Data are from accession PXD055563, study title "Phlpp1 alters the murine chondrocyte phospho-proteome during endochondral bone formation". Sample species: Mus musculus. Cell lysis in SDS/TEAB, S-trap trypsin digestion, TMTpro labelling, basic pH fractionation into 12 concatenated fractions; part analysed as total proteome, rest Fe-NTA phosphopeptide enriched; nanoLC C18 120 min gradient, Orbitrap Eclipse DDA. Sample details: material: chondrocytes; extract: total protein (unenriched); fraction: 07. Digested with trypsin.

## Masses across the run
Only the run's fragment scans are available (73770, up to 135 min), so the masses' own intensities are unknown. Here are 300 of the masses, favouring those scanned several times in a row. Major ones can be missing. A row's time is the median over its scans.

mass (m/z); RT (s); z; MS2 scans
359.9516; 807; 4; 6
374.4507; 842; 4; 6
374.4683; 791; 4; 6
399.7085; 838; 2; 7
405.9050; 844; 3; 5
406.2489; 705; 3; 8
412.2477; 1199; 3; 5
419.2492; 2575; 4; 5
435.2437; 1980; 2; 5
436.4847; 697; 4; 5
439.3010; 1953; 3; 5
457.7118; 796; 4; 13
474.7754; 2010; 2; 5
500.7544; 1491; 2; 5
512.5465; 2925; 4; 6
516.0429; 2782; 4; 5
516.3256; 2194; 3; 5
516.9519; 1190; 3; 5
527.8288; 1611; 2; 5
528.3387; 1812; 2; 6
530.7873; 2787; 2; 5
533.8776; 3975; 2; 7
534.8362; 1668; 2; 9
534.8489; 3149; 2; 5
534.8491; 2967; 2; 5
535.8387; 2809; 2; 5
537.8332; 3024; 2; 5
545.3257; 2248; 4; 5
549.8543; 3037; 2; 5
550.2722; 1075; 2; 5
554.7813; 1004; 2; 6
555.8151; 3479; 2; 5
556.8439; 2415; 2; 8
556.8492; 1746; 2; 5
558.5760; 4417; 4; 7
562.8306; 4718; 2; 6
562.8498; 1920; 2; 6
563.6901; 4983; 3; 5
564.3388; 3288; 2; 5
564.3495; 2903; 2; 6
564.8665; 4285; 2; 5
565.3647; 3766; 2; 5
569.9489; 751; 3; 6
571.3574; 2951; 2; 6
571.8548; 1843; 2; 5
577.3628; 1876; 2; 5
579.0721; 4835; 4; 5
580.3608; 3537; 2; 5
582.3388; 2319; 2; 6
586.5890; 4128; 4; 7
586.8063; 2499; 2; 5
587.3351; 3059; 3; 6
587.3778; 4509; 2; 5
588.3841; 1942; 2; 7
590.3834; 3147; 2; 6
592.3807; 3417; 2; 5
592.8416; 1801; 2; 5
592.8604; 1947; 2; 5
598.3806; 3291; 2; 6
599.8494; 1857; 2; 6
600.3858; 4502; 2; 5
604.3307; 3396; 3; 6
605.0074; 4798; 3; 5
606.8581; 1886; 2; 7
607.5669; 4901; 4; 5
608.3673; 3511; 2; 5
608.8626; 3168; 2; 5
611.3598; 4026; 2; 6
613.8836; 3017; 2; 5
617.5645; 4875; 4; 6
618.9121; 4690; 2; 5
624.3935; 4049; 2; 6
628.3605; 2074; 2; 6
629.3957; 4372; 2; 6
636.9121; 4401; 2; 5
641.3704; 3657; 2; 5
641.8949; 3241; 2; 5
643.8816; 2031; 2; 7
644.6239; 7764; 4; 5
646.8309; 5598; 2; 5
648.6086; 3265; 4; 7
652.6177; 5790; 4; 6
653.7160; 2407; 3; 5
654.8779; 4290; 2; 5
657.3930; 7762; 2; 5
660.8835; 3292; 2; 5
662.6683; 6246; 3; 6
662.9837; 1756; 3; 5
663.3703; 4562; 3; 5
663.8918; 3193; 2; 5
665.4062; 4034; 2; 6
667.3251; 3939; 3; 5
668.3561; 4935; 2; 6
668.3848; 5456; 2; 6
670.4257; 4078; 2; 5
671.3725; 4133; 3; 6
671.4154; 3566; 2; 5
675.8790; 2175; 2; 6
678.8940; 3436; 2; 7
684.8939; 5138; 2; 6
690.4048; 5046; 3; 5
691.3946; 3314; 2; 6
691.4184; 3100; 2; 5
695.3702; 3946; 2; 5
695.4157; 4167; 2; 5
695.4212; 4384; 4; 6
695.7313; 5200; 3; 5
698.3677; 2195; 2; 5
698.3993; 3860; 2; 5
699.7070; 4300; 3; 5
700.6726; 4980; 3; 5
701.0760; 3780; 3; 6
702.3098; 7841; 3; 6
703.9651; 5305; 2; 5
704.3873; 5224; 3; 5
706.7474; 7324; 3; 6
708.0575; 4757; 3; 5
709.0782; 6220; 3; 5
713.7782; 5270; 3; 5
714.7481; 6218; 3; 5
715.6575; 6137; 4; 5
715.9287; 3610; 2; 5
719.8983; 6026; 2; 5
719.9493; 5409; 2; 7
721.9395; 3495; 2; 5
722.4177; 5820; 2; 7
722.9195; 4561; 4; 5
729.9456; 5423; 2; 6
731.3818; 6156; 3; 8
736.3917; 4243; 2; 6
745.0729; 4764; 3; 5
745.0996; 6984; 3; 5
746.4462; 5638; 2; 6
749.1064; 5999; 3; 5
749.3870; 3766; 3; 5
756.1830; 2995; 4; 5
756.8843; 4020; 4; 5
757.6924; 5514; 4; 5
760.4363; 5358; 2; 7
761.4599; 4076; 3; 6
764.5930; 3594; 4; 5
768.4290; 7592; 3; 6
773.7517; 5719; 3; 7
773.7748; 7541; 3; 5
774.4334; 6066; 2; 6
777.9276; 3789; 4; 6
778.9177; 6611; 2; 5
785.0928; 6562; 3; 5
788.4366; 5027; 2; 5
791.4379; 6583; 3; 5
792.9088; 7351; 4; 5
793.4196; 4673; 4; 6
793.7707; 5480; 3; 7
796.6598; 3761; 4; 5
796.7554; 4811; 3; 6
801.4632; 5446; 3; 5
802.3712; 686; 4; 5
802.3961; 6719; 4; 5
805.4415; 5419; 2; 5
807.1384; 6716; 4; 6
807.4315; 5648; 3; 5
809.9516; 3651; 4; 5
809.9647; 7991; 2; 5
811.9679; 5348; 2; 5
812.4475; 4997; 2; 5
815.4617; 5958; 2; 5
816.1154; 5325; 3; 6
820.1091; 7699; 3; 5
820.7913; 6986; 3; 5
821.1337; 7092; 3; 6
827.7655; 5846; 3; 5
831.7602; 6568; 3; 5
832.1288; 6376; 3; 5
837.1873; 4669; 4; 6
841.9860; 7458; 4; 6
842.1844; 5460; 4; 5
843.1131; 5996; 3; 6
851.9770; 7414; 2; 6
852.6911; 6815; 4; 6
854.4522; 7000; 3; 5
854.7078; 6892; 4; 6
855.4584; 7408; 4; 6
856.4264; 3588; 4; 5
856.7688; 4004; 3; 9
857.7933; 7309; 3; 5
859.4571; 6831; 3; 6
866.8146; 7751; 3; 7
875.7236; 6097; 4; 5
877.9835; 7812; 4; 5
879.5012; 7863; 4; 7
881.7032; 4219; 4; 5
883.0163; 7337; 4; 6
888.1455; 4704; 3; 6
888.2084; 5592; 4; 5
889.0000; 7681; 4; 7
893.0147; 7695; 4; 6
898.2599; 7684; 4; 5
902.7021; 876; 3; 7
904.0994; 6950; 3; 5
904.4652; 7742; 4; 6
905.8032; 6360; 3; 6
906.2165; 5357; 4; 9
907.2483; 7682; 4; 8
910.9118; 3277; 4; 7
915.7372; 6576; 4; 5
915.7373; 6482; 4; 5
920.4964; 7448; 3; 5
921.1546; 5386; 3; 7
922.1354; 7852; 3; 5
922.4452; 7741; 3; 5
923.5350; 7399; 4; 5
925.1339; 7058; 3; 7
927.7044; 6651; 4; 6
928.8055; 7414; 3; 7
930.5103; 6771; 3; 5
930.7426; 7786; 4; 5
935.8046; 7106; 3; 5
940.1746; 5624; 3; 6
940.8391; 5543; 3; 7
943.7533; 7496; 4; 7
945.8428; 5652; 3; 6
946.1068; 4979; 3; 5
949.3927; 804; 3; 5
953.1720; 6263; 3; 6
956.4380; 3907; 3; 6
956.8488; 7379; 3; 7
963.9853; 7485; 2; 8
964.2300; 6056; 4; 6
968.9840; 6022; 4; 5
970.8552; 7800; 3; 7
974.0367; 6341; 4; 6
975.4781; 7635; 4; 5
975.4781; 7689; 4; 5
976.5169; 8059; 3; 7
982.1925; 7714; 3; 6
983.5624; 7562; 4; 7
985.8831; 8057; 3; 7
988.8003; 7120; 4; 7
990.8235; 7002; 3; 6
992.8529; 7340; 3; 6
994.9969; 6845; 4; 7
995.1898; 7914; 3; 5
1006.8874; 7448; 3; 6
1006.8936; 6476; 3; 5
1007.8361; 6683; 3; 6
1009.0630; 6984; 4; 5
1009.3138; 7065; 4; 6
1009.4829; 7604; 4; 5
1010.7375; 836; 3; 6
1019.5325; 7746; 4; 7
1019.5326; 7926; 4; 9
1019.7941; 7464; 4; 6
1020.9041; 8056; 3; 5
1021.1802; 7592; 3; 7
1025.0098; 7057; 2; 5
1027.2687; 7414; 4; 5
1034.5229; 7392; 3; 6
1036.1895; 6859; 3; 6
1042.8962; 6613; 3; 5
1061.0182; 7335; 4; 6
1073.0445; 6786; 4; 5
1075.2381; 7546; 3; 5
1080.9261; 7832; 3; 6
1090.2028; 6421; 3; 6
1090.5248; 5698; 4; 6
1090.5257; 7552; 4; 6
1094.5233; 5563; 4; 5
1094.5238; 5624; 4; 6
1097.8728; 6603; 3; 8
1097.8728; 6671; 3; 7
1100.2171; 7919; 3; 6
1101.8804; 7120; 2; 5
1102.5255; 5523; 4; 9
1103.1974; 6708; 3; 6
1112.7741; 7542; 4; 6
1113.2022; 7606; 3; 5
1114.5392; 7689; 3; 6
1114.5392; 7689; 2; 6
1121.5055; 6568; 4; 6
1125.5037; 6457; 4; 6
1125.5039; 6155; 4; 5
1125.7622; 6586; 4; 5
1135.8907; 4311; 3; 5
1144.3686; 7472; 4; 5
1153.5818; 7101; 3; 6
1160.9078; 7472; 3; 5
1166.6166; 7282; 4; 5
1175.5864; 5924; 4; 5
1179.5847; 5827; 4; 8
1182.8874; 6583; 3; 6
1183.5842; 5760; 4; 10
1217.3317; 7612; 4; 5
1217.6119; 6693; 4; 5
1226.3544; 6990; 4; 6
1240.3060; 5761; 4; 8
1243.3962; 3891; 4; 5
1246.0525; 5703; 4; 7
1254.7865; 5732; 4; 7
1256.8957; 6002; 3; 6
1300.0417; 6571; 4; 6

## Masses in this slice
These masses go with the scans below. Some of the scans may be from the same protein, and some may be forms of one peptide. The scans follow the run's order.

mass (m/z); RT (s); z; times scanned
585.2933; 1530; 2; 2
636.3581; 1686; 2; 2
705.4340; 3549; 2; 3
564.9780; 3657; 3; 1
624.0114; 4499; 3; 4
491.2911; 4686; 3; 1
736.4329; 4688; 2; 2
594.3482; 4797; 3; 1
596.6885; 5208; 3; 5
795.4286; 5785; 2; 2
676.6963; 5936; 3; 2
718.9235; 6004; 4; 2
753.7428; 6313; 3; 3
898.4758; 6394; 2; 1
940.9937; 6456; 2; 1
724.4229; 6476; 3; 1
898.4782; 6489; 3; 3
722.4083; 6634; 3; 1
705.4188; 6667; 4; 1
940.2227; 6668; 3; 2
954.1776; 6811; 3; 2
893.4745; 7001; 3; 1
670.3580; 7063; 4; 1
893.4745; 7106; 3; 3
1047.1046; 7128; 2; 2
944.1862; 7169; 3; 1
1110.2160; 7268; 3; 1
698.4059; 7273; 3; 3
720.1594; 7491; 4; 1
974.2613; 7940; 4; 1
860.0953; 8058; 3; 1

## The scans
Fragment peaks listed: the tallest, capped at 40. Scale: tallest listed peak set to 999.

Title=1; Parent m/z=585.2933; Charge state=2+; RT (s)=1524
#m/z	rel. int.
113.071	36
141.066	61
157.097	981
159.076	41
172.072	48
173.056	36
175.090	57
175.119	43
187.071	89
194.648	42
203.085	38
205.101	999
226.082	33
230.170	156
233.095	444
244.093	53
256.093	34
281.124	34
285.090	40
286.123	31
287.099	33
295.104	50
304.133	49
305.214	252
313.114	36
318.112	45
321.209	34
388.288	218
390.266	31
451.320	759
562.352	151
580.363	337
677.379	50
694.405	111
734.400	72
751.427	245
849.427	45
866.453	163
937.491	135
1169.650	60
Suggested sequence: TMADGNEK[+304.2071]
How sure: 99%
Marked peaks:
451.320,y1
580.363,y2
694.405,y3
751.427,y4
866.453,y5
937.491,y6
233.095,b2
304.133,b3
562.352,y2-H2O
677.379,y3-NH3
734.400,y4-NH3
849.427,y5-NH3
286.123,b3-H2O
205.101,a2
159.076,internal AD-CO
172.072,internal GN
173.056,internal DG
175.090,internal MA-CO
187.071,internal AD
203.085,internal MA
226.082,internal NE-H2O
244.093,internal NE
287.099,internal DGN
318.112,internal MAD
305.214,whole tag

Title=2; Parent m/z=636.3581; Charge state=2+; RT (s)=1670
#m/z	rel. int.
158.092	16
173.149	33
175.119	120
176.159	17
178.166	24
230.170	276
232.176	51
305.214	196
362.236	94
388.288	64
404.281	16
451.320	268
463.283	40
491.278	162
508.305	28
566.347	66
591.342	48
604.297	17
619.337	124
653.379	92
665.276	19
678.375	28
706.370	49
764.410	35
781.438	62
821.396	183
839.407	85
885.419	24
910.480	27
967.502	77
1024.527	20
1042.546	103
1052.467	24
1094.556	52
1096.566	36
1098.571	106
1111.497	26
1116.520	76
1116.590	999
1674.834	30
Suggested sequence: [+304.2071]-GADASDK[+304.2071]
How sure: 90%
Marked peaks:
451.320,y1
566.347,y2
653.379,y3
910.480,y6
362.236,b1
619.337,b4
706.370,b5
821.396,b6
591.342,a4
678.375,a5
305.214,whole tag

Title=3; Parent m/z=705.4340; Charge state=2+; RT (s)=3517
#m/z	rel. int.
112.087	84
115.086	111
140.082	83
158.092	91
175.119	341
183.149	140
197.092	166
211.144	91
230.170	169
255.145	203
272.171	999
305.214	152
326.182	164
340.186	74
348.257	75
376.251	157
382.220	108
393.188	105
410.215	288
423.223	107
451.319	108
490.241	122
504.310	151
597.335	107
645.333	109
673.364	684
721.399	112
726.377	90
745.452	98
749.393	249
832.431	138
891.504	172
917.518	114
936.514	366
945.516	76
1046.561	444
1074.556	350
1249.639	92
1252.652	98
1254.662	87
Suggested sequence: [+304.2071]-AQLQVDK[+304.2071]
How sure: 85%
Alternative assignments: another sequence or form - 15%
Marked peaks:
451.319,y1
376.251,b1
504.310,b2
745.452,b4
348.257,a1
305.214,whole tag

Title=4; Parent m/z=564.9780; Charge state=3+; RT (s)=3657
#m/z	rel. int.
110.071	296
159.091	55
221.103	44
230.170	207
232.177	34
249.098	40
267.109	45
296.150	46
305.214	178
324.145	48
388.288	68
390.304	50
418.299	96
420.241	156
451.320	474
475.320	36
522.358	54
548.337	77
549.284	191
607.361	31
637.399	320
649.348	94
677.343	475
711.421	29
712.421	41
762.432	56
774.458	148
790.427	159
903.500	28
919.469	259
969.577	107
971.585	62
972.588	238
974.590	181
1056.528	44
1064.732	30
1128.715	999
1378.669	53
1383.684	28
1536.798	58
Suggested sequence: [+304.2071]-DEQIEHWK[+304.2071]
How sure: 99%
Marked peaks:
451.320,y1
637.399,y2
774.458,y3
903.500,y4
420.241,b1
549.284,b2
677.343,b3
790.427,b4
919.469,b5
1056.528,b6
649.348,a3
762.432,a4
249.098,internal EH-H2O
267.109,internal EH
296.150,internal HW-CO
324.145,internal HW
110.071,immonium H
159.091,immonium W
305.214,whole tag

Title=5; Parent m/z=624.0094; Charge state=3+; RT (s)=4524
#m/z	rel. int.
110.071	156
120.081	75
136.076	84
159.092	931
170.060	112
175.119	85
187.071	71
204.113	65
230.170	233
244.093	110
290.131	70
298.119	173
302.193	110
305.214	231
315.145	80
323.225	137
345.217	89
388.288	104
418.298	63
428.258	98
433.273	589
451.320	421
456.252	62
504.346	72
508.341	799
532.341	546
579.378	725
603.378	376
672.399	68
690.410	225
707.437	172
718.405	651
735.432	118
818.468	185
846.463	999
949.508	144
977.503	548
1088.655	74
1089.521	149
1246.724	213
Suggested sequence: [+304.2071]-QVADQMWQAGK[+304.2071]
How sure: 99%
Marked peaks:
451.320,y1
508.341,y2
579.378,y3
707.437,y4
433.273,b1
532.341,b2
603.378,b3
718.405,b4
846.463,b5
977.503,b6
690.410,y4-NH3
504.346,a2
818.468,a5
949.508,a6
187.071,internal AD
244.093,internal DQ
315.145,internal WQ
159.092,immonium W
305.214,whole tag

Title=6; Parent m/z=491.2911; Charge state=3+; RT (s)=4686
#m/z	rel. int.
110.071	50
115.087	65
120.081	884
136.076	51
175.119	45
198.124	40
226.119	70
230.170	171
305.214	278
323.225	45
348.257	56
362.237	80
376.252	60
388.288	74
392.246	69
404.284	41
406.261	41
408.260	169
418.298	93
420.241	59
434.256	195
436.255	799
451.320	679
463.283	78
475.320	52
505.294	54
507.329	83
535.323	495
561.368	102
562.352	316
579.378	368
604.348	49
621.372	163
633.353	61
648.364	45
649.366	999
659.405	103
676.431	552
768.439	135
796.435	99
Suggested sequence: [+304.2071]-MVNFPQK[+304.2071]
How sure: 98%
Marked peaks:
451.320,y1
579.378,y2
676.431,y3
436.255,b1
535.323,b2
649.366,b3
796.435,b4
561.368,y2-H2O
562.352,y2-NH3
659.405,y3-NH3
408.260,a1
507.329,a2
621.372,a3
768.439,a4
198.124,internal PQ-CO
226.119,internal PQ
120.081,immonium F
305.214,whole tag

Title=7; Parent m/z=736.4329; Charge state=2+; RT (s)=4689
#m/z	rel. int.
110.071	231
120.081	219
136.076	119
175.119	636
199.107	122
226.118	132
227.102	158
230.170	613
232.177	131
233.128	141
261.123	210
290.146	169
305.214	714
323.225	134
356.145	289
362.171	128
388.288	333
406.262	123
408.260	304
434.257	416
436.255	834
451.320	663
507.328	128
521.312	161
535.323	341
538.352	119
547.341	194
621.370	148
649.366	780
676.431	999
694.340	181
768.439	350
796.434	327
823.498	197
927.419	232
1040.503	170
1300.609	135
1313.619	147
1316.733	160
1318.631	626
The same neutral mass as scan 6, in a different charge state and at about the same time. Recurring here: that scan's b1, b2, b3, b4, y1 and y3.
Suggested sequence: [+304.2071]-MVNFPQK[+304.2071]
How sure: 99%
Marked peaks:
451.320,y1
676.431,y3
823.498,y4
436.255,b1
535.323,b2
649.366,b3
796.434,b4
408.260,a1
507.328,a2
621.370,a3
768.439,a4
226.118,internal PQ
120.081,immonium F
305.214,whole tag

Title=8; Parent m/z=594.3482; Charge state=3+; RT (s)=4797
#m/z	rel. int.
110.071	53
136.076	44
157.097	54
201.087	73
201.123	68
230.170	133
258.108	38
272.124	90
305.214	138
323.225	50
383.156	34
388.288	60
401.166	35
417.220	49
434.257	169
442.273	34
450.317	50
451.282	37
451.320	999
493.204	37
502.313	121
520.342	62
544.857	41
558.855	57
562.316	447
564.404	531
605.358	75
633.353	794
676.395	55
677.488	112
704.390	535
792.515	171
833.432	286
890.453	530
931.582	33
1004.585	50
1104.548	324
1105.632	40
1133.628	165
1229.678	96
Suggested sequence: [+304.2071]-EQAAEGVDLIK[+304.2071]
How sure: 99%
Marked peaks:
451.320,y1
564.404,y2
677.488,y3
792.515,y4
434.257,b1
562.316,b2
633.353,b3
704.390,b4
833.432,b5
890.453,b6
1104.548,b8
931.582,y6-NH3
605.358,a3
676.395,a4
157.097,internal GV
201.087,internal AE
258.108,internal AEG
272.124,internal AAE
401.166,internal EGVD
305.214,whole tag

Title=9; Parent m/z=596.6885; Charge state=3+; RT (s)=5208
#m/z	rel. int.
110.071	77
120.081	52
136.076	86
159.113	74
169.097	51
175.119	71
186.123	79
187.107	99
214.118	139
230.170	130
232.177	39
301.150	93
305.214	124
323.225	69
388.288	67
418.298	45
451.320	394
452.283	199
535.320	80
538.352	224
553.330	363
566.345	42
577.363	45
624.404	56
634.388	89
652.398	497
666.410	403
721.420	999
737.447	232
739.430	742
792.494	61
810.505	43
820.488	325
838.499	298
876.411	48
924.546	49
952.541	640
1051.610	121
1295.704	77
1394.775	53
Suggested sequence: [+304.2071]-FTVSVNVAAGSK[+304.2071]
How sure: 99%
Marked peaks:
451.320,y1
538.352,y2
666.410,y4
737.447,y5
452.283,b1
553.330,b2
652.398,b3
739.430,b4
838.499,b5
952.541,b6
1051.610,b7
577.363,y3-H2O
535.320,b2-H2O
634.388,b3-H2O
721.420,b4-H2O
820.488,b5-H2O
624.404,a3
810.505,a5
924.546,a6
159.113,internal VS-CO
169.097,internal VS-H2O
186.123,internal VN-CO
187.107,internal VS
214.118,internal VN
301.150,internal SVN
120.081,immonium F
305.214,whole tag

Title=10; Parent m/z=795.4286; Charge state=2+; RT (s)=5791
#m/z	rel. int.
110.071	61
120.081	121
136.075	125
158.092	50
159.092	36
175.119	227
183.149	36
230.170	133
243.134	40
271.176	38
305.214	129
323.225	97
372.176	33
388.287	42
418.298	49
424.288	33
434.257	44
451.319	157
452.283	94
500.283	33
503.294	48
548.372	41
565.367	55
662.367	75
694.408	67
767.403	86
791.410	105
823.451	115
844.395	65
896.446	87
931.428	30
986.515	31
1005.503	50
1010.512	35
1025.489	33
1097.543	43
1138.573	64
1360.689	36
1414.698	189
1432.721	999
Suggested sequence: [+304.2071]-FLEEYTSQLR
How sure: 99%
Marked peaks:
175.119,y1
503.294,y4
767.403,y6
896.446,y7
1025.489,y8
1138.573,y9
452.283,b1
565.367,b2
694.408,b3
823.451,b4
986.515,b5
158.092,y1-NH3
271.176,y2-NH3
424.288,a1
372.176,internal LEE
120.081,immonium F
136.075,immonium Y
305.214,whole tag
Looks chimeric with: [+304.2071]-ELDEVDMSDLSPEEQWR (3+), giving b3 662.367, b4 791.410, y6 844.395, y7 931.428, b6 1005.503

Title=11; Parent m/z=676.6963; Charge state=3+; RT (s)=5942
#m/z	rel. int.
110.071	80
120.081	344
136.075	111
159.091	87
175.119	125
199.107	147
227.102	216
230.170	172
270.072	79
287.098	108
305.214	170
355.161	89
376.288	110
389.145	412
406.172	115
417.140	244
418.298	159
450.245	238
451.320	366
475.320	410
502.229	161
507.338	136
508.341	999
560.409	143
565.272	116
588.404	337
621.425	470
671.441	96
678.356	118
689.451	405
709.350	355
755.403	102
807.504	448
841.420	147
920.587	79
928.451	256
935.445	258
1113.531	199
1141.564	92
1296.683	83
Suggested sequence: [+304.2071]-LGITPEGQSYLDQFR
How sure: 99%
Marked peaks:
175.119,y1
450.245,y3
565.272,y4
678.356,y5
841.420,y6
928.451,y7
1113.531,y9
418.298,b1
475.320,b2
588.404,b3
689.451,b4
671.441,b4-H2O
560.409,a3
120.081,immonium F
136.075,immonium Y
305.214,whole tag

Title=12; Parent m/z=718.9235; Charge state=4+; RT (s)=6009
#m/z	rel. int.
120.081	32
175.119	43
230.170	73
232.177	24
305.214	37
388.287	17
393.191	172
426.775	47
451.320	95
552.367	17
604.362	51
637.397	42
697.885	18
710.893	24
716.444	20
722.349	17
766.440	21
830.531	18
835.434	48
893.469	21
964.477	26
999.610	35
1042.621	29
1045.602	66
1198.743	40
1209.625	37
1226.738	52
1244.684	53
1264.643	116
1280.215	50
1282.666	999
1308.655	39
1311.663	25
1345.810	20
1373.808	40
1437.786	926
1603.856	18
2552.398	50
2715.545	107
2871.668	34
Suggested sequence: [+304.2071]-K[+304.2071]DFINFVSDK[+304.2071]EWK[+304.2071]
How sure: 90%
Marked peaks:
451.320,y1
637.397,y2
766.440,y3
1198.743,y4
426.775,b2^2+
999.610,b3
1226.738,b5
1373.808,b6
1045.602,b10-NH3^2+
1345.810,a6
120.081,immonium F
305.214,whole tag

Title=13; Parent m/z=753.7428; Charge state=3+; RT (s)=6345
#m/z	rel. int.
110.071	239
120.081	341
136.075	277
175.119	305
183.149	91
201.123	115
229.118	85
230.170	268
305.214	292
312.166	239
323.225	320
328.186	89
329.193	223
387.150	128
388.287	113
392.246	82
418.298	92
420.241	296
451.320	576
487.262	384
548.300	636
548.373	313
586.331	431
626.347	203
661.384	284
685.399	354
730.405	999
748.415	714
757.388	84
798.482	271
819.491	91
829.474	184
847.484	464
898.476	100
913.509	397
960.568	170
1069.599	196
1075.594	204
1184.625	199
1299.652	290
Suggested sequence: [+304.2071]-DQLSVLDN[+0.9840]GVDIVVGTPGR
How sure: 99%
Marked peaks:
175.119,y1
329.193,y3
487.262,y5
586.331,y6
685.399,y7
798.482,y8
913.509,y9
1069.599,y11
1184.625,y12
1299.652,y13
420.241,b1
548.300,b2
661.384,b3
748.415,b4
847.484,b5
960.568,b6
1075.594,b7
312.166,y3-NH3
730.405,b4-H2O
829.474,b5-H2O
392.246,a1
819.491,a5
201.123,internal LS
229.118,internal LD
328.186,internal VLD
387.150,internal DN[+0.9840]GV
305.214,whole tag

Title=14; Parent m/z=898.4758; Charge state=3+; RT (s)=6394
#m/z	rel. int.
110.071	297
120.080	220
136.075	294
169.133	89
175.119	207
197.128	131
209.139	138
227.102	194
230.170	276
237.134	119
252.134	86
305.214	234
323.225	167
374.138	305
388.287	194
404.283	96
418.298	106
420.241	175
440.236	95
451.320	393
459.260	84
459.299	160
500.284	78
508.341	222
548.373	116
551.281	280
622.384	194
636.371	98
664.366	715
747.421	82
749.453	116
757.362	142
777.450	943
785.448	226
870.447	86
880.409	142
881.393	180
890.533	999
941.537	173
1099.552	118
Suggested sequence: [+304.2071]-DMIILPEM[+15.9949]VGSM[+15.9949]VGVYNGK[+304.2071]
How sure: 99%
Marked peaks:
451.320,y1
508.341,y2
622.384,y3
785.448,y4
941.537,y6
420.241,b1
551.281,b2
664.366,b3
777.450,b4
890.533,b5
636.371,a3
749.453,a4
227.102,internal PE
374.138,internal PEM[+15.9949]
136.075,immonium Y
305.214,whole tag

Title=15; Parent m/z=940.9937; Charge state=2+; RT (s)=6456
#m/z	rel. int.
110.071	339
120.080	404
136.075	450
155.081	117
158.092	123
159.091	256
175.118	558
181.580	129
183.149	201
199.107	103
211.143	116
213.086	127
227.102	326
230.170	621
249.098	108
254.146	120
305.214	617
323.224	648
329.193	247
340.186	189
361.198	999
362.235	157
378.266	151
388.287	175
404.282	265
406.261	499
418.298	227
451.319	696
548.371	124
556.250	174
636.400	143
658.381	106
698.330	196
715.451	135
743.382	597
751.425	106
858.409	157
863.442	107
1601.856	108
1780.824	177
Suggested sequence: [+304.2071]-YDDVLIN[+0.9840]GLPDWR
How sure: 35%
Alternative assignments: another sequence or form - 65%
Marked peaks:
175.118,y1
361.198,y2
743.382,y6
858.409,y7
698.330,b3
158.092,y1-NH3
556.250,y4-NH3
136.075,immonium Y
159.091,immonium W
305.214,whole tag

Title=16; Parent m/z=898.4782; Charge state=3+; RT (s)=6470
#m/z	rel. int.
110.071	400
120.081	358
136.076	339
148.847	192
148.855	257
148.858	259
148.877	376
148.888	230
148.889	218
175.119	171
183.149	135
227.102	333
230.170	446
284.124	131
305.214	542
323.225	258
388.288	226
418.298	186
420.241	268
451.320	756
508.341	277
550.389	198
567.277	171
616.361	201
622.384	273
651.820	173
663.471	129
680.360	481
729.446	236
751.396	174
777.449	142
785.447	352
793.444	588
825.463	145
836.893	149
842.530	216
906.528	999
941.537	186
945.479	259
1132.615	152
Same precursor as scan 14. A modification may sit on another residue here, which would move the fragments between the two sites. Shared peaks include scan 14's b1, y1, y2, y3, y4 and y6.
Suggested sequence: [+304.2071]-DM[+15.9949]IILPEM[+15.9949]VGSMVGVYNGK[+304.2071]
How sure: 55%
Alternative assignments: [+304.2071]-DM[+15.9949]IILPEMVGSM[+15.9949]VGVYNGK[+304.2071] - 45%
Same sequence; the site is what is uncertain.
Marked peaks (top candidate):
451.320,y1
508.341,y2
622.384,y3
785.447,y4
941.537,y6
420.241,b1
567.277,b2
680.360,b3
793.444,b4
906.528,b5
1132.615,b7
616.361,b3-CH4SO
729.446,b4-CH4SO
842.530,b5-CH4SO
227.102,internal PE
136.076,immonium Y
305.214,whole tag

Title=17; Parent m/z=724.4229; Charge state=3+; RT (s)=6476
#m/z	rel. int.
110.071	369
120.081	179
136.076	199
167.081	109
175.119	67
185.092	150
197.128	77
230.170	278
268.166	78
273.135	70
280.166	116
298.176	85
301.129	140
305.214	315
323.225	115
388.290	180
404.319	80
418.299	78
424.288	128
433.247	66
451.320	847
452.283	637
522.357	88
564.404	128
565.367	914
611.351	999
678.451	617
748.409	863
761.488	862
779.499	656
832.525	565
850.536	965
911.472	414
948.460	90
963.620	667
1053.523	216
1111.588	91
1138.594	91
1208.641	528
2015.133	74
Suggested sequence: [+304.2071]-FIITALPSIYHC[+57.0215]K[+304.2071]
How sure: 99%
Marked peaks:
451.320,y1
611.351,y2
748.409,y3
911.472,y4
1111.588,y6
1208.641,y7
452.283,b1
565.367,b2
678.451,b3
779.499,b4
850.536,b5
963.620,b6
761.488,b4-H2O
832.525,b5-H2O
424.288,a1
167.081,internal PS-H2O
185.092,internal PS
273.135,internal YH-CO
280.166,internal LPS-H2O
298.176,internal LPS
301.129,internal YH
110.071,immonium H
120.081,immonium F
136.076,immonium Y
305.214,whole tag

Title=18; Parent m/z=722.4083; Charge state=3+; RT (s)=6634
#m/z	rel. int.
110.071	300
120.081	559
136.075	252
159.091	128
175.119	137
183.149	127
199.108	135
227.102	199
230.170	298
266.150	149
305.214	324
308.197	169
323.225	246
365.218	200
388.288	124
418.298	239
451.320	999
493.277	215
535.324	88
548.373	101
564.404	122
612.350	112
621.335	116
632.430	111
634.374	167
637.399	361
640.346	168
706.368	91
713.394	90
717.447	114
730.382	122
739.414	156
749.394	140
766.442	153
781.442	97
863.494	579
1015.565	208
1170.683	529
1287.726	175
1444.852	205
Suggested sequence: QQPPAVQFVPPLPEWK[+304.2071]
How sure: 90%
Marked peaks:
451.320,y1
637.399,y2
766.442,y3
863.494,y4
1170.683,y7
621.335,b6
749.394,b7
199.108,internal PE-CO
227.102,internal PE
266.150,internal PPA
308.197,internal PPL
365.218,internal PPAV
493.277,internal PPAVQ
640.346,internal PPAVQF
120.081,immonium F
159.091,immonium W
305.214,whole tag

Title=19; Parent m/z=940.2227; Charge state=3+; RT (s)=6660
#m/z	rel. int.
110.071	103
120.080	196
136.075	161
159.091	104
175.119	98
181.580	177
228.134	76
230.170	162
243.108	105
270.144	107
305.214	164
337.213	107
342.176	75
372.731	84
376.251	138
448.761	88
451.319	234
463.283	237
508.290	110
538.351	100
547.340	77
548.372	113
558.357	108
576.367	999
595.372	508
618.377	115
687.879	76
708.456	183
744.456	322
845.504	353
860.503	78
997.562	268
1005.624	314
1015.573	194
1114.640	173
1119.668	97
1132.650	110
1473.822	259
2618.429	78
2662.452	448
Suggested sequence: [+304.2071]-ASIPATSTVQNVLINPSLIGSK[+304.2071]
How sure: 99%
Marked peaks:
451.319,y1
538.351,y2
595.372,y3
708.456,y4
1005.624,y7
1119.668,y8
376.251,b1
463.283,b2
576.367,b3
744.456,b5
845.504,b6
1132.650,b9
1473.822,b12
558.357,b3-H2O
1015.573,b8-H2O
1114.640,b9-H2O
548.372,a3
228.134,internal VQ
243.108,internal QN
270.144,internal PAT
342.176,internal VQN
305.214,whole tag

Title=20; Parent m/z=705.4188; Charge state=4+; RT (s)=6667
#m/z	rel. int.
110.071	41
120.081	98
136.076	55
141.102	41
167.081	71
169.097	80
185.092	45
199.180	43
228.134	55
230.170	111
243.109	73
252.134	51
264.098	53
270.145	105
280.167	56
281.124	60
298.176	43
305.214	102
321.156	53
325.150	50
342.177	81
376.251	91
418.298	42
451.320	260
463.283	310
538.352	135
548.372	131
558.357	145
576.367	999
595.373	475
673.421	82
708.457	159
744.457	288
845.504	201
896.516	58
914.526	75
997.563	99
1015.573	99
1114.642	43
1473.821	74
Same neutral mass as scan 19, in a different charge state and at about the same time. Recurring here: scan 19's b3, b5, b6, b12, y1, y2, y3 and y4.
Suggested sequence: [+304.2071]-ASIPATSTVQNVLINPSLIGSK[+304.2071]
How sure: 99%
Marked peaks:
451.320,y1
538.352,y2
595.373,y3
708.457,y4
376.251,b1
463.283,b2
576.367,b3
673.421,b4
744.457,b5
845.504,b6
1473.821,b12
558.357,b3-H2O
914.526,b7-H2O
1015.573,b8-H2O
1114.642,b9-H2O
548.372,a3
141.102,internal PA-CO
167.081,internal PS-H2O
169.097,internal PA
185.092,internal PS
228.134,internal VQ
243.109,internal QN
252.134,internal PAT-H2O
270.145,internal PAT
280.167,internal SIP-H2O
298.176,internal SIP
342.177,internal VQN
305.214,whole tag

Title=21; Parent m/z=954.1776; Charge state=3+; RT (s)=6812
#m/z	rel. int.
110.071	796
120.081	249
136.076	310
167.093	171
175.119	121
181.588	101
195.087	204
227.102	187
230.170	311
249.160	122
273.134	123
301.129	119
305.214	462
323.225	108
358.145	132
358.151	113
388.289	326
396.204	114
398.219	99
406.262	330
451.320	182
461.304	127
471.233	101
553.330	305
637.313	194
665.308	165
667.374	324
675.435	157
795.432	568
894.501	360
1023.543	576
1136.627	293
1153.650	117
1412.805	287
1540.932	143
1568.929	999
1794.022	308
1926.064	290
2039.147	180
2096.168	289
Suggested sequence: [+304.2071]-TFNQVEIK[+304.2071]PEMIGHYLGEF
How sure: 99%
Marked peaks:
406.262,b1
553.330,b2
667.374,b3
795.432,b4
894.501,b5
1023.543,b6
1136.627,b7
1568.929,b8
1926.064,b11
2039.147,b12
2096.168,b13
1540.932,a8
167.093,internal GH-CO
195.087,internal GH
227.102,internal PE
273.134,internal HY-CO
301.129,internal HY
358.145,internal PEM
358.151,internal GHY
471.233,internal IGHY
665.308,internal PEMIGH
675.435,internal EIK[+304.2071]
110.071,immonium H
120.081,immonium F
136.076,immonium Y
305.214,whole tag

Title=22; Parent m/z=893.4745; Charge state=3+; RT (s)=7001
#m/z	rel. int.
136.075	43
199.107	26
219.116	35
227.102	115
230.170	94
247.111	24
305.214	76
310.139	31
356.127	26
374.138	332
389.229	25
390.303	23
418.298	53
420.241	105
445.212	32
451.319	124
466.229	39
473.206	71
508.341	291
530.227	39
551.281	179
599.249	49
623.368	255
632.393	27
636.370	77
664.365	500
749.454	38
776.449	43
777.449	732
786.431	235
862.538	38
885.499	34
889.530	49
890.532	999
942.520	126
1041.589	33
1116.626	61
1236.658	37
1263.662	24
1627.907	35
Compared with scan 14, this peptide measures about 15.00 Da lighter. Recurring here: that scan's b1, b2, b3, b4, b5, y1 and y2.
Suggested sequence: [+304.2071]-DMIILPEM[+15.9949]VGSMVGVYN[+0.9840]GK[+304.2071]
How sure: 95%
Marked peaks:
451.319,y1
508.341,y2
623.368,y3
786.431,y4
885.499,y5
942.520,y6
1041.589,y7
420.241,b1
551.281,b2
664.365,b3
777.449,b4
890.532,b5
1116.626,b7
1263.662,b8
636.370,a3
749.454,a4
862.538,a5
199.107,internal PE-CO
219.116,internal M[+15.9949]V-CO
227.102,internal PE
247.111,internal M[+15.9949]V
356.127,internal PEM[+15.9949]-H2O
374.138,internal PEM[+15.9949]
473.206,internal PEM[+15.9949]V
530.227,internal PEM[+15.9949]VG
136.075,immonium Y
305.214,whole tag

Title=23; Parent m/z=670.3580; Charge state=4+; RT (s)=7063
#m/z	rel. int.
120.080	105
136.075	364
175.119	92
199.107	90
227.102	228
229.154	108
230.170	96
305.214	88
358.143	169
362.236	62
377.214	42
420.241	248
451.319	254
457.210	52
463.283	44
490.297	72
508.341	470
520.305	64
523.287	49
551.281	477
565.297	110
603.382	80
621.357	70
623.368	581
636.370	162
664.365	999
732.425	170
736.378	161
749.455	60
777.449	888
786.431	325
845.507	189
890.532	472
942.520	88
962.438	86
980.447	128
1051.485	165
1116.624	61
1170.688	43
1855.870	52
Same neutral mass as scan 22, at another charge. The peaks in common include that scan's b4, b5, b7, y1, y2, y3, y4 and y6.
Suggested sequence: [+304.2071]-DMIILPEM[+15.9949]VGSMVGVYN[+0.9840]GK[+304.2071]
How sure: 50%
Alternative assignments: [+304.2071]-DMIILPEMVGSM[+15.9949]VGVYN[+0.9840]GK[+304.2071] - 45%
Same sequence; the site is what is uncertain.
Marked peaks (top candidate):
451.319,y1
508.341,y2
623.368,y3
786.431,y4
942.520,y6
420.241,b1
551.281,b2
664.365,b3
777.449,b4
890.532,b5
1116.624,b7
523.287,a2
636.370,a3
749.455,a4
199.107,internal PE-CO
227.102,internal PE
136.075,immonium Y
305.214,whole tag

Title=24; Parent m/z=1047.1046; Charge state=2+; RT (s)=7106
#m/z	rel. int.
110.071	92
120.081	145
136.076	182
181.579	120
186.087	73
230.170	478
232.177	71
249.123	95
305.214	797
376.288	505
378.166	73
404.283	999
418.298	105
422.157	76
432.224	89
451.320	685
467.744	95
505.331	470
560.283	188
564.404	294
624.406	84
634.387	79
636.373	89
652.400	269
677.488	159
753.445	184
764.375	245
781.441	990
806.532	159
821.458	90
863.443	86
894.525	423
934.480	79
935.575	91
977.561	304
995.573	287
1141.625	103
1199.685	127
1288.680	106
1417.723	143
Suggested sequence: [+304.2071]-VTFELTYEELLK[+304.2071]
How sure: 99%
Marked peaks:
451.320,y1
564.404,y2
677.488,y3
806.532,y4
935.575,y5
1199.685,y7
404.283,b1
505.331,b2
652.400,b3
781.441,b4
894.525,b5
995.573,b6
634.387,b3-H2O
977.561,b6-H2O
376.288,a1
624.406,a3
753.445,a4
249.123,internal TF
378.166,internal TFE
422.157,internal YEE
120.081,immonium F
136.076,immonium Y
305.214,whole tag

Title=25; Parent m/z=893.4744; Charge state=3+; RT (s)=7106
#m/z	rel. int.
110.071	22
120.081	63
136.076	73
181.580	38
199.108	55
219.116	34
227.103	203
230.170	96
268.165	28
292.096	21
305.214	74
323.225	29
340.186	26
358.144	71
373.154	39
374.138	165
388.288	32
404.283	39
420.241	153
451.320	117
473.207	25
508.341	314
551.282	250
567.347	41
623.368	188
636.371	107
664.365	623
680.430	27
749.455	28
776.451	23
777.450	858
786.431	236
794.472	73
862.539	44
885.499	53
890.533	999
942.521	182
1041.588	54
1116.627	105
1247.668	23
The same precursor as scan 22, but 2 min later. A modification may sit on another residue here, which would move the fragments between the two sites. The peaks in common include scan 22's b7, y1, y2, y3, y4, y5, y6 and y7.
Suggested sequence: [+304.2071]-DMIILPEMVGSM[+15.9949]VGVYN[+0.9840]GK[+304.2071]
How sure: 90%
Alternative assignments: [+304.2071]-DMIILPEM[+15.9949]VGSMVGVYN[+0.9840]GK[+304.2071] - 10%
Same sequence; the site is what is uncertain.
Marked peaks (top candidate):
451.320,y1
508.341,y2
623.368,y3
786.431,y4
885.499,y5
942.521,y6
1041.588,y7
420.241,b1
551.282,b2
664.365,b3
777.450,b4
890.533,b5
1116.627,b7
1247.668,b8
636.371,a3
749.455,a4
862.539,a5
199.108,internal PE-CO
227.103,internal PE
292.096,internal GSM[+15.9949]
340.186,internal LPE
358.144,internal PEM
136.076,immonium Y
305.214,whole tag

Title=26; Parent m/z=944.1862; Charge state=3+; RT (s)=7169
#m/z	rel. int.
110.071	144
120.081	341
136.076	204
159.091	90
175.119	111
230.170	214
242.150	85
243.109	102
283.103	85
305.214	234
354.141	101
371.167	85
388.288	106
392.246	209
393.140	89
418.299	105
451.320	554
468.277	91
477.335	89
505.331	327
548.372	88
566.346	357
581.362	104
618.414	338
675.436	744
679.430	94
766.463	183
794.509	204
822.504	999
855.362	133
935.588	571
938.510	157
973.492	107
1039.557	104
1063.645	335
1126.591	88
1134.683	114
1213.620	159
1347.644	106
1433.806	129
Suggested sequence: [+304.2071]-SIIGFLQAGNQALSSTGDSLDK[+304.2071]
How sure: 99%
Marked peaks:
451.320,y1
566.346,y2
679.430,y3
766.463,y4
938.510,y6
1039.557,y7
1126.591,y8
1213.620,y9
392.246,b1
505.331,b2
618.414,b3
675.436,b4
822.504,b5
935.588,b6
1063.645,b7
1134.683,b8
1433.806,b11
477.335,a2
794.509,a5
242.150,internal LQ
243.109,internal NQ
371.167,internal QAGN
120.081,immonium F
305.214,whole tag

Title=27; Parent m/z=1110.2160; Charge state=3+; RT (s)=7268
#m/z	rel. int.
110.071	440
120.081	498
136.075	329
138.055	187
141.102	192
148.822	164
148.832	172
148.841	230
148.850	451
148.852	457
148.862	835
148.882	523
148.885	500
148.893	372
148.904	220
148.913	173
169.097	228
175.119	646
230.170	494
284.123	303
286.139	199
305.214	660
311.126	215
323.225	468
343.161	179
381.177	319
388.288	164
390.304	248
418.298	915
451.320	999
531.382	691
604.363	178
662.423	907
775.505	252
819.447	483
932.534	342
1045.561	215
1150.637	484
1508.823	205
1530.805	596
Suggested sequence: [+304.2071]-IIMIGDGATDM[+15.9949]EAC[+57.0215]PPADAFIGFGGNVIR
How sure: 90%
Marked peaks:
175.119,y1
819.447,y8
932.534,y9
1150.637,y11
1530.805,y15
418.298,b1
531.382,b2
662.423,b3
775.505,b4
390.304,a1
284.123,internal PAD
286.139,internal IGD
343.161,internal IGDG
381.177,internal PPAD
120.081,immonium F
305.214,whole tag

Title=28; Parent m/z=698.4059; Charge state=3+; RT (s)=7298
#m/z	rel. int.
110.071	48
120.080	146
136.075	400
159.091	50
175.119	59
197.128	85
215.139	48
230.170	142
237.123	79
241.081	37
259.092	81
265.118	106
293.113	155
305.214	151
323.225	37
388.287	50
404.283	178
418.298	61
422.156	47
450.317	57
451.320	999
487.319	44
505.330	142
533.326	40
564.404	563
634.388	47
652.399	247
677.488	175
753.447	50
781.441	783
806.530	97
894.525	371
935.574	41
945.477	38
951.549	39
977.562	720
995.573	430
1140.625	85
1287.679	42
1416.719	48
The same neutral mass as scan 24, in a different charge state, but 3 min later. Shared peaks include scan 24's b4, b5, b6, y1, y2, y3, y4 and y5.
Suggested sequence: [+304.2071]-VTFELTYEELLK[+304.2071]
How sure: 99%
Marked peaks:
451.320,y1
564.404,y2
677.488,y3
806.530,y4
935.574,y5
404.283,b1
505.330,b2
652.399,b3
781.441,b4
894.525,b5
995.573,b6
1287.679,b8
1416.719,b9
487.319,b2-H2O
634.388,b3-H2O
977.562,b6-H2O
1140.625,b7-H2O
753.447,a4
197.128,internal LT-H2O
215.139,internal LT
237.123,internal TY-CO
241.081,internal EE-H2O
259.092,internal EE
265.118,internal TY
293.113,internal YE
422.156,internal YEE
120.080,immonium F
136.075,immonium Y
305.214,whole tag

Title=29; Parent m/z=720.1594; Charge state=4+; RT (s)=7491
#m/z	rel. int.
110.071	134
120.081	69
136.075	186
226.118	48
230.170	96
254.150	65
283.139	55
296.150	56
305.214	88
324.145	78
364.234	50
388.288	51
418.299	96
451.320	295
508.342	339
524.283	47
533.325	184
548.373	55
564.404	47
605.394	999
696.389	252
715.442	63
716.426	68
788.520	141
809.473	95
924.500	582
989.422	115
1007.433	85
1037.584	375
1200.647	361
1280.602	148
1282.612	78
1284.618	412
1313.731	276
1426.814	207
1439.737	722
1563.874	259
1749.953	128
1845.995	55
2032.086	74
Suggested sequence: [+304.2071]-LDYLDLYLIHWPQGLQPGK[+304.2071]
How sure: 99%
Marked peaks:
451.320,y1
508.342,y2
605.394,y3
418.299,b1
533.325,b2
696.389,b3
809.473,b4
924.500,b5
1037.584,b6
1200.647,b7
1313.731,b8
1426.814,b9
1563.874,b10
1749.953,b11
2032.086,b14
715.442,y4-H2O
716.426,y4-NH3
226.118,internal PQ
283.139,internal PQG
296.150,internal HW-CO
324.145,internal HW
364.234,internal LIH
524.283,internal PQGLQ
110.071,immonium H
136.075,immonium Y
305.214,whole tag

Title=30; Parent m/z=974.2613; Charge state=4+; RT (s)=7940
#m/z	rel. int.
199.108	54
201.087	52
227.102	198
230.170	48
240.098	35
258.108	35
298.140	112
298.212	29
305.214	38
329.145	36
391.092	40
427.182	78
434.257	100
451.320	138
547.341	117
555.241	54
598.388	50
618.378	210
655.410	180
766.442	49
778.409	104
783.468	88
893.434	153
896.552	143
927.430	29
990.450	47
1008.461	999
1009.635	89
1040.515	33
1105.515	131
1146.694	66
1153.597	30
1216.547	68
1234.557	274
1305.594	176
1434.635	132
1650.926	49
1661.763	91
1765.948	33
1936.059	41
Suggested sequence: [+304.2071]-ELAC[+57.0215]DDPEAEQVALLAVDYLNNHLLQGFK[+304.2071]
How sure: 99%
Marked peaks:
451.320,y1
598.388,y2
655.410,y3
783.468,y4
896.552,y5
1009.635,y6
1146.694,y7
1650.926,y11
1765.948,y12
1936.059,y14
434.257,b1
547.341,b2
618.378,b3
778.409,b4
893.434,b5
1008.461,b6
1105.515,b7
1234.557,b8
1305.594,b9
1434.635,b10
1661.763,b12
766.442,y4-NH3
990.450,b6-H2O
1216.547,b8-H2O
199.108,internal PE-CO
201.087,internal EA
227.102,internal PE
240.098,internal EQ-H2O
258.108,internal EQ
298.140,internal PEA
298.212,internal ALL
329.145,internal AEQ
391.092,internal C[+57.0215]DD
427.182,internal PEAE
555.241,internal PEAEQ
305.214,whole tag

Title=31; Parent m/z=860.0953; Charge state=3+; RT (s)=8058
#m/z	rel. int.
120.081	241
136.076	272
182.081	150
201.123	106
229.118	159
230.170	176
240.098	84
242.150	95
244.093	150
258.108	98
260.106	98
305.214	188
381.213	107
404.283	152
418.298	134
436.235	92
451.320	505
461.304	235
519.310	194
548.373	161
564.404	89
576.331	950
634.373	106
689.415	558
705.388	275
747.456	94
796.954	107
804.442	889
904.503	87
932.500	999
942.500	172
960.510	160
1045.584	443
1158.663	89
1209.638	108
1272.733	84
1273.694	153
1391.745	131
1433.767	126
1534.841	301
Suggested sequence: [+304.2071]-GVDLDQLLDMSYEQLMQLY
How sure: 98%
Marked peaks:
182.081,y1
461.304,b2
576.331,b3
689.415,b4
804.442,b5
932.500,b6
1045.584,b7
1158.663,b8
1273.694,b9
904.503,a6
201.123,internal DL-CO
229.118,internal DL
240.098,internal EQ-H2O
242.150,internal QL
244.093,internal DQ
258.108,internal EQ
260.106,internal MQ
136.076,immonium Y
305.214,whole tag

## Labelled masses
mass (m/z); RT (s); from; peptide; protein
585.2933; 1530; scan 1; TMADGNEK[+304.2071]; Ywhah
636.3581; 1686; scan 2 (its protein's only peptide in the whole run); [+304.2071]-GADASDK[+304.2071]; Lamc2 (rests on one peptide)
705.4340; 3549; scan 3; [+304.2071]-AQLQVDK[+304.2071]; Polk
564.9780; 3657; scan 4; [+304.2071]-DEQIEHWK[+304.2071]; Kdm1a
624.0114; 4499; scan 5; [+304.2071]-QVADQMWQAGK[+304.2071]; Yipf3
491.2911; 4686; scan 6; [+304.2071]-MVNFPQK[+304.2071]; Yipf3
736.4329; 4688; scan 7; [+304.2071]-MVNFPQK[+304.2071]; Yipf3
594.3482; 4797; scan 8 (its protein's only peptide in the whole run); [+304.2071]-EQAAEGVDLIK[+304.2071]; Mrps22 (rests on one peptide)
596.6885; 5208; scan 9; [+304.2071]-FTVSVNVAAGSK[+304.2071]; Itih3
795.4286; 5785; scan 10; [+304.2071]-FLEEYTSQLR; Washc4
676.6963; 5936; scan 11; [+304.2071]-LGITPEGQSYLDQFR; Washc4
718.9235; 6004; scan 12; [+304.2071]-K[+304.2071]DFINFVSDK[+304.2071]EWK[+304.2071]; Tmx1
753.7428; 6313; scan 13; [+304.2071]-DQLSVLDN[+0.9840]GVDIVVGTPGR; Ddx1
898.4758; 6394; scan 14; [+304.2071]-DMIILPEM[+15.9949]VGSM[+15.9949]VGVYNGK[+304.2071]; Rps15
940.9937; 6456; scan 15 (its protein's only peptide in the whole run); [+304.2071]-YDDVLIN[+0.9840]GLPDWR (only a guess); Dnajc1, if the peptide is right (rests on one peptide)
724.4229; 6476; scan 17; [+304.2071]-FIITALPSIYHC[+57.0215]K[+304.2071]; Tmx1
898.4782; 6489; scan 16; [+304.2071]-DM[+15.9949]IILPEM[+15.9949]VGSMVGVYNGK[+304.2071] (site uncertain); Rps15
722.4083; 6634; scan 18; QQPPAVQFVPPLPEWK[+304.2071]; Kdm1a
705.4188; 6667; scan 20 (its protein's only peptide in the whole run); [+304.2071]-ASIPATSTVQNVLINPSLIGSK[+304.2071]; Taf9 (rests on one peptide)
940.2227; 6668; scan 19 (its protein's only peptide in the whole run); [+304.2071]-ASIPATSTVQNVLINPSLIGSK[+304.2071]; Taf9 (rests on one peptide)
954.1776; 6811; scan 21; [+304.2071]-TFNQVEIK[+304.2071]PEMIGHYLGEF; Rps15
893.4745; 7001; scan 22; [+304.2071]-DMIILPEM[+15.9949]VGSMVGVYN[+0.9840]GK[+304.2071]; Rps15
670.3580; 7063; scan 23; [+304.2071]-DMIILPEM[+15.9949]VGSMVGVYN[+0.9840]GK[+304.2071] (site uncertain); Rps15
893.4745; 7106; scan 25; [+304.2071]-DMIILPEMVGSM[+15.9949]VGVYN[+0.9840]GK[+304.2071] (site uncertain); Rps15
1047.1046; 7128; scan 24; [+304.2071]-VTFELTYEELLK[+304.2071]; Itih3
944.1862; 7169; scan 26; [+304.2071]-SIIGFLQAGNQALSSTGDSLDK[+304.2071]; Polk
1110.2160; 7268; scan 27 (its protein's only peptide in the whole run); [+304.2071]-IIMIGDGATDM[+15.9949]EAC[+57.0215]PPADAFIGFGGNVIR; Psph (rests on one peptide)
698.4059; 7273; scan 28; [+304.2071]-VTFELTYEELLK[+304.2071]; Itih3
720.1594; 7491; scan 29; [+304.2071]-LDYLDLYLIHWPQGLQPGK[+304.2071]; Akr1b8
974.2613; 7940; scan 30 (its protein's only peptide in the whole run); [+304.2071]-ELAC[+57.0215]DDPEAEQVALLAVDYLNNHLLQGFK[+304.2071]; Ahsg (rests on one peptide)
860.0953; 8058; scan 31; [+304.2071]-GVDLDQLLDMSYEQLMQLY; Rps15

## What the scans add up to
- Scans 3 and 26: 2 peptides of DNA polymerase kappa (Polk, Q9QUG2). These scans cover residues 81-87 and 527-548 of its 852 residues.
- Scans 4 and 18: 2 peptides of Lysine-specific histone demethylase 1A (Kdm1a, Q6ZQ88). These scans cover residues 426-433 and 633-648 of its 853 residues.
- Scans 5, 6 and 7: 2 peptides of Protein YIPF3 (Yipf3, Q3UDR8). These scans cover residues 89-99 and 139-145 of its 347 residues.
- Scans 9, 24 and 28: 2 peptides of Inter-alpha-trypsin inhibitor heavy chain H3 (Itih3, Q61704). These scans cover residues 138-161 of its 889 residues.
- Scans 10 and 11: 2 peptides of WASH complex subunit 4 (Washc4, Q3UMB9). These scans cover residues 34-43 and 899-913 of its 1173 residues.
- Scans 12 and 17: 2 peptides of Thioredoxin-related transmembrane protein 1 (Tmx1, Q8VBT0). These scans cover residues 95-107 and 121-133 of its 278 residues.
- Scans 14, 16, 21, 22, 23, 25 and 31: 3 peptides of Small ribosomal subunit protein uS19 (Rps15, P62843). These scans cover residues 19-37 and 82-119 of its 145 residues.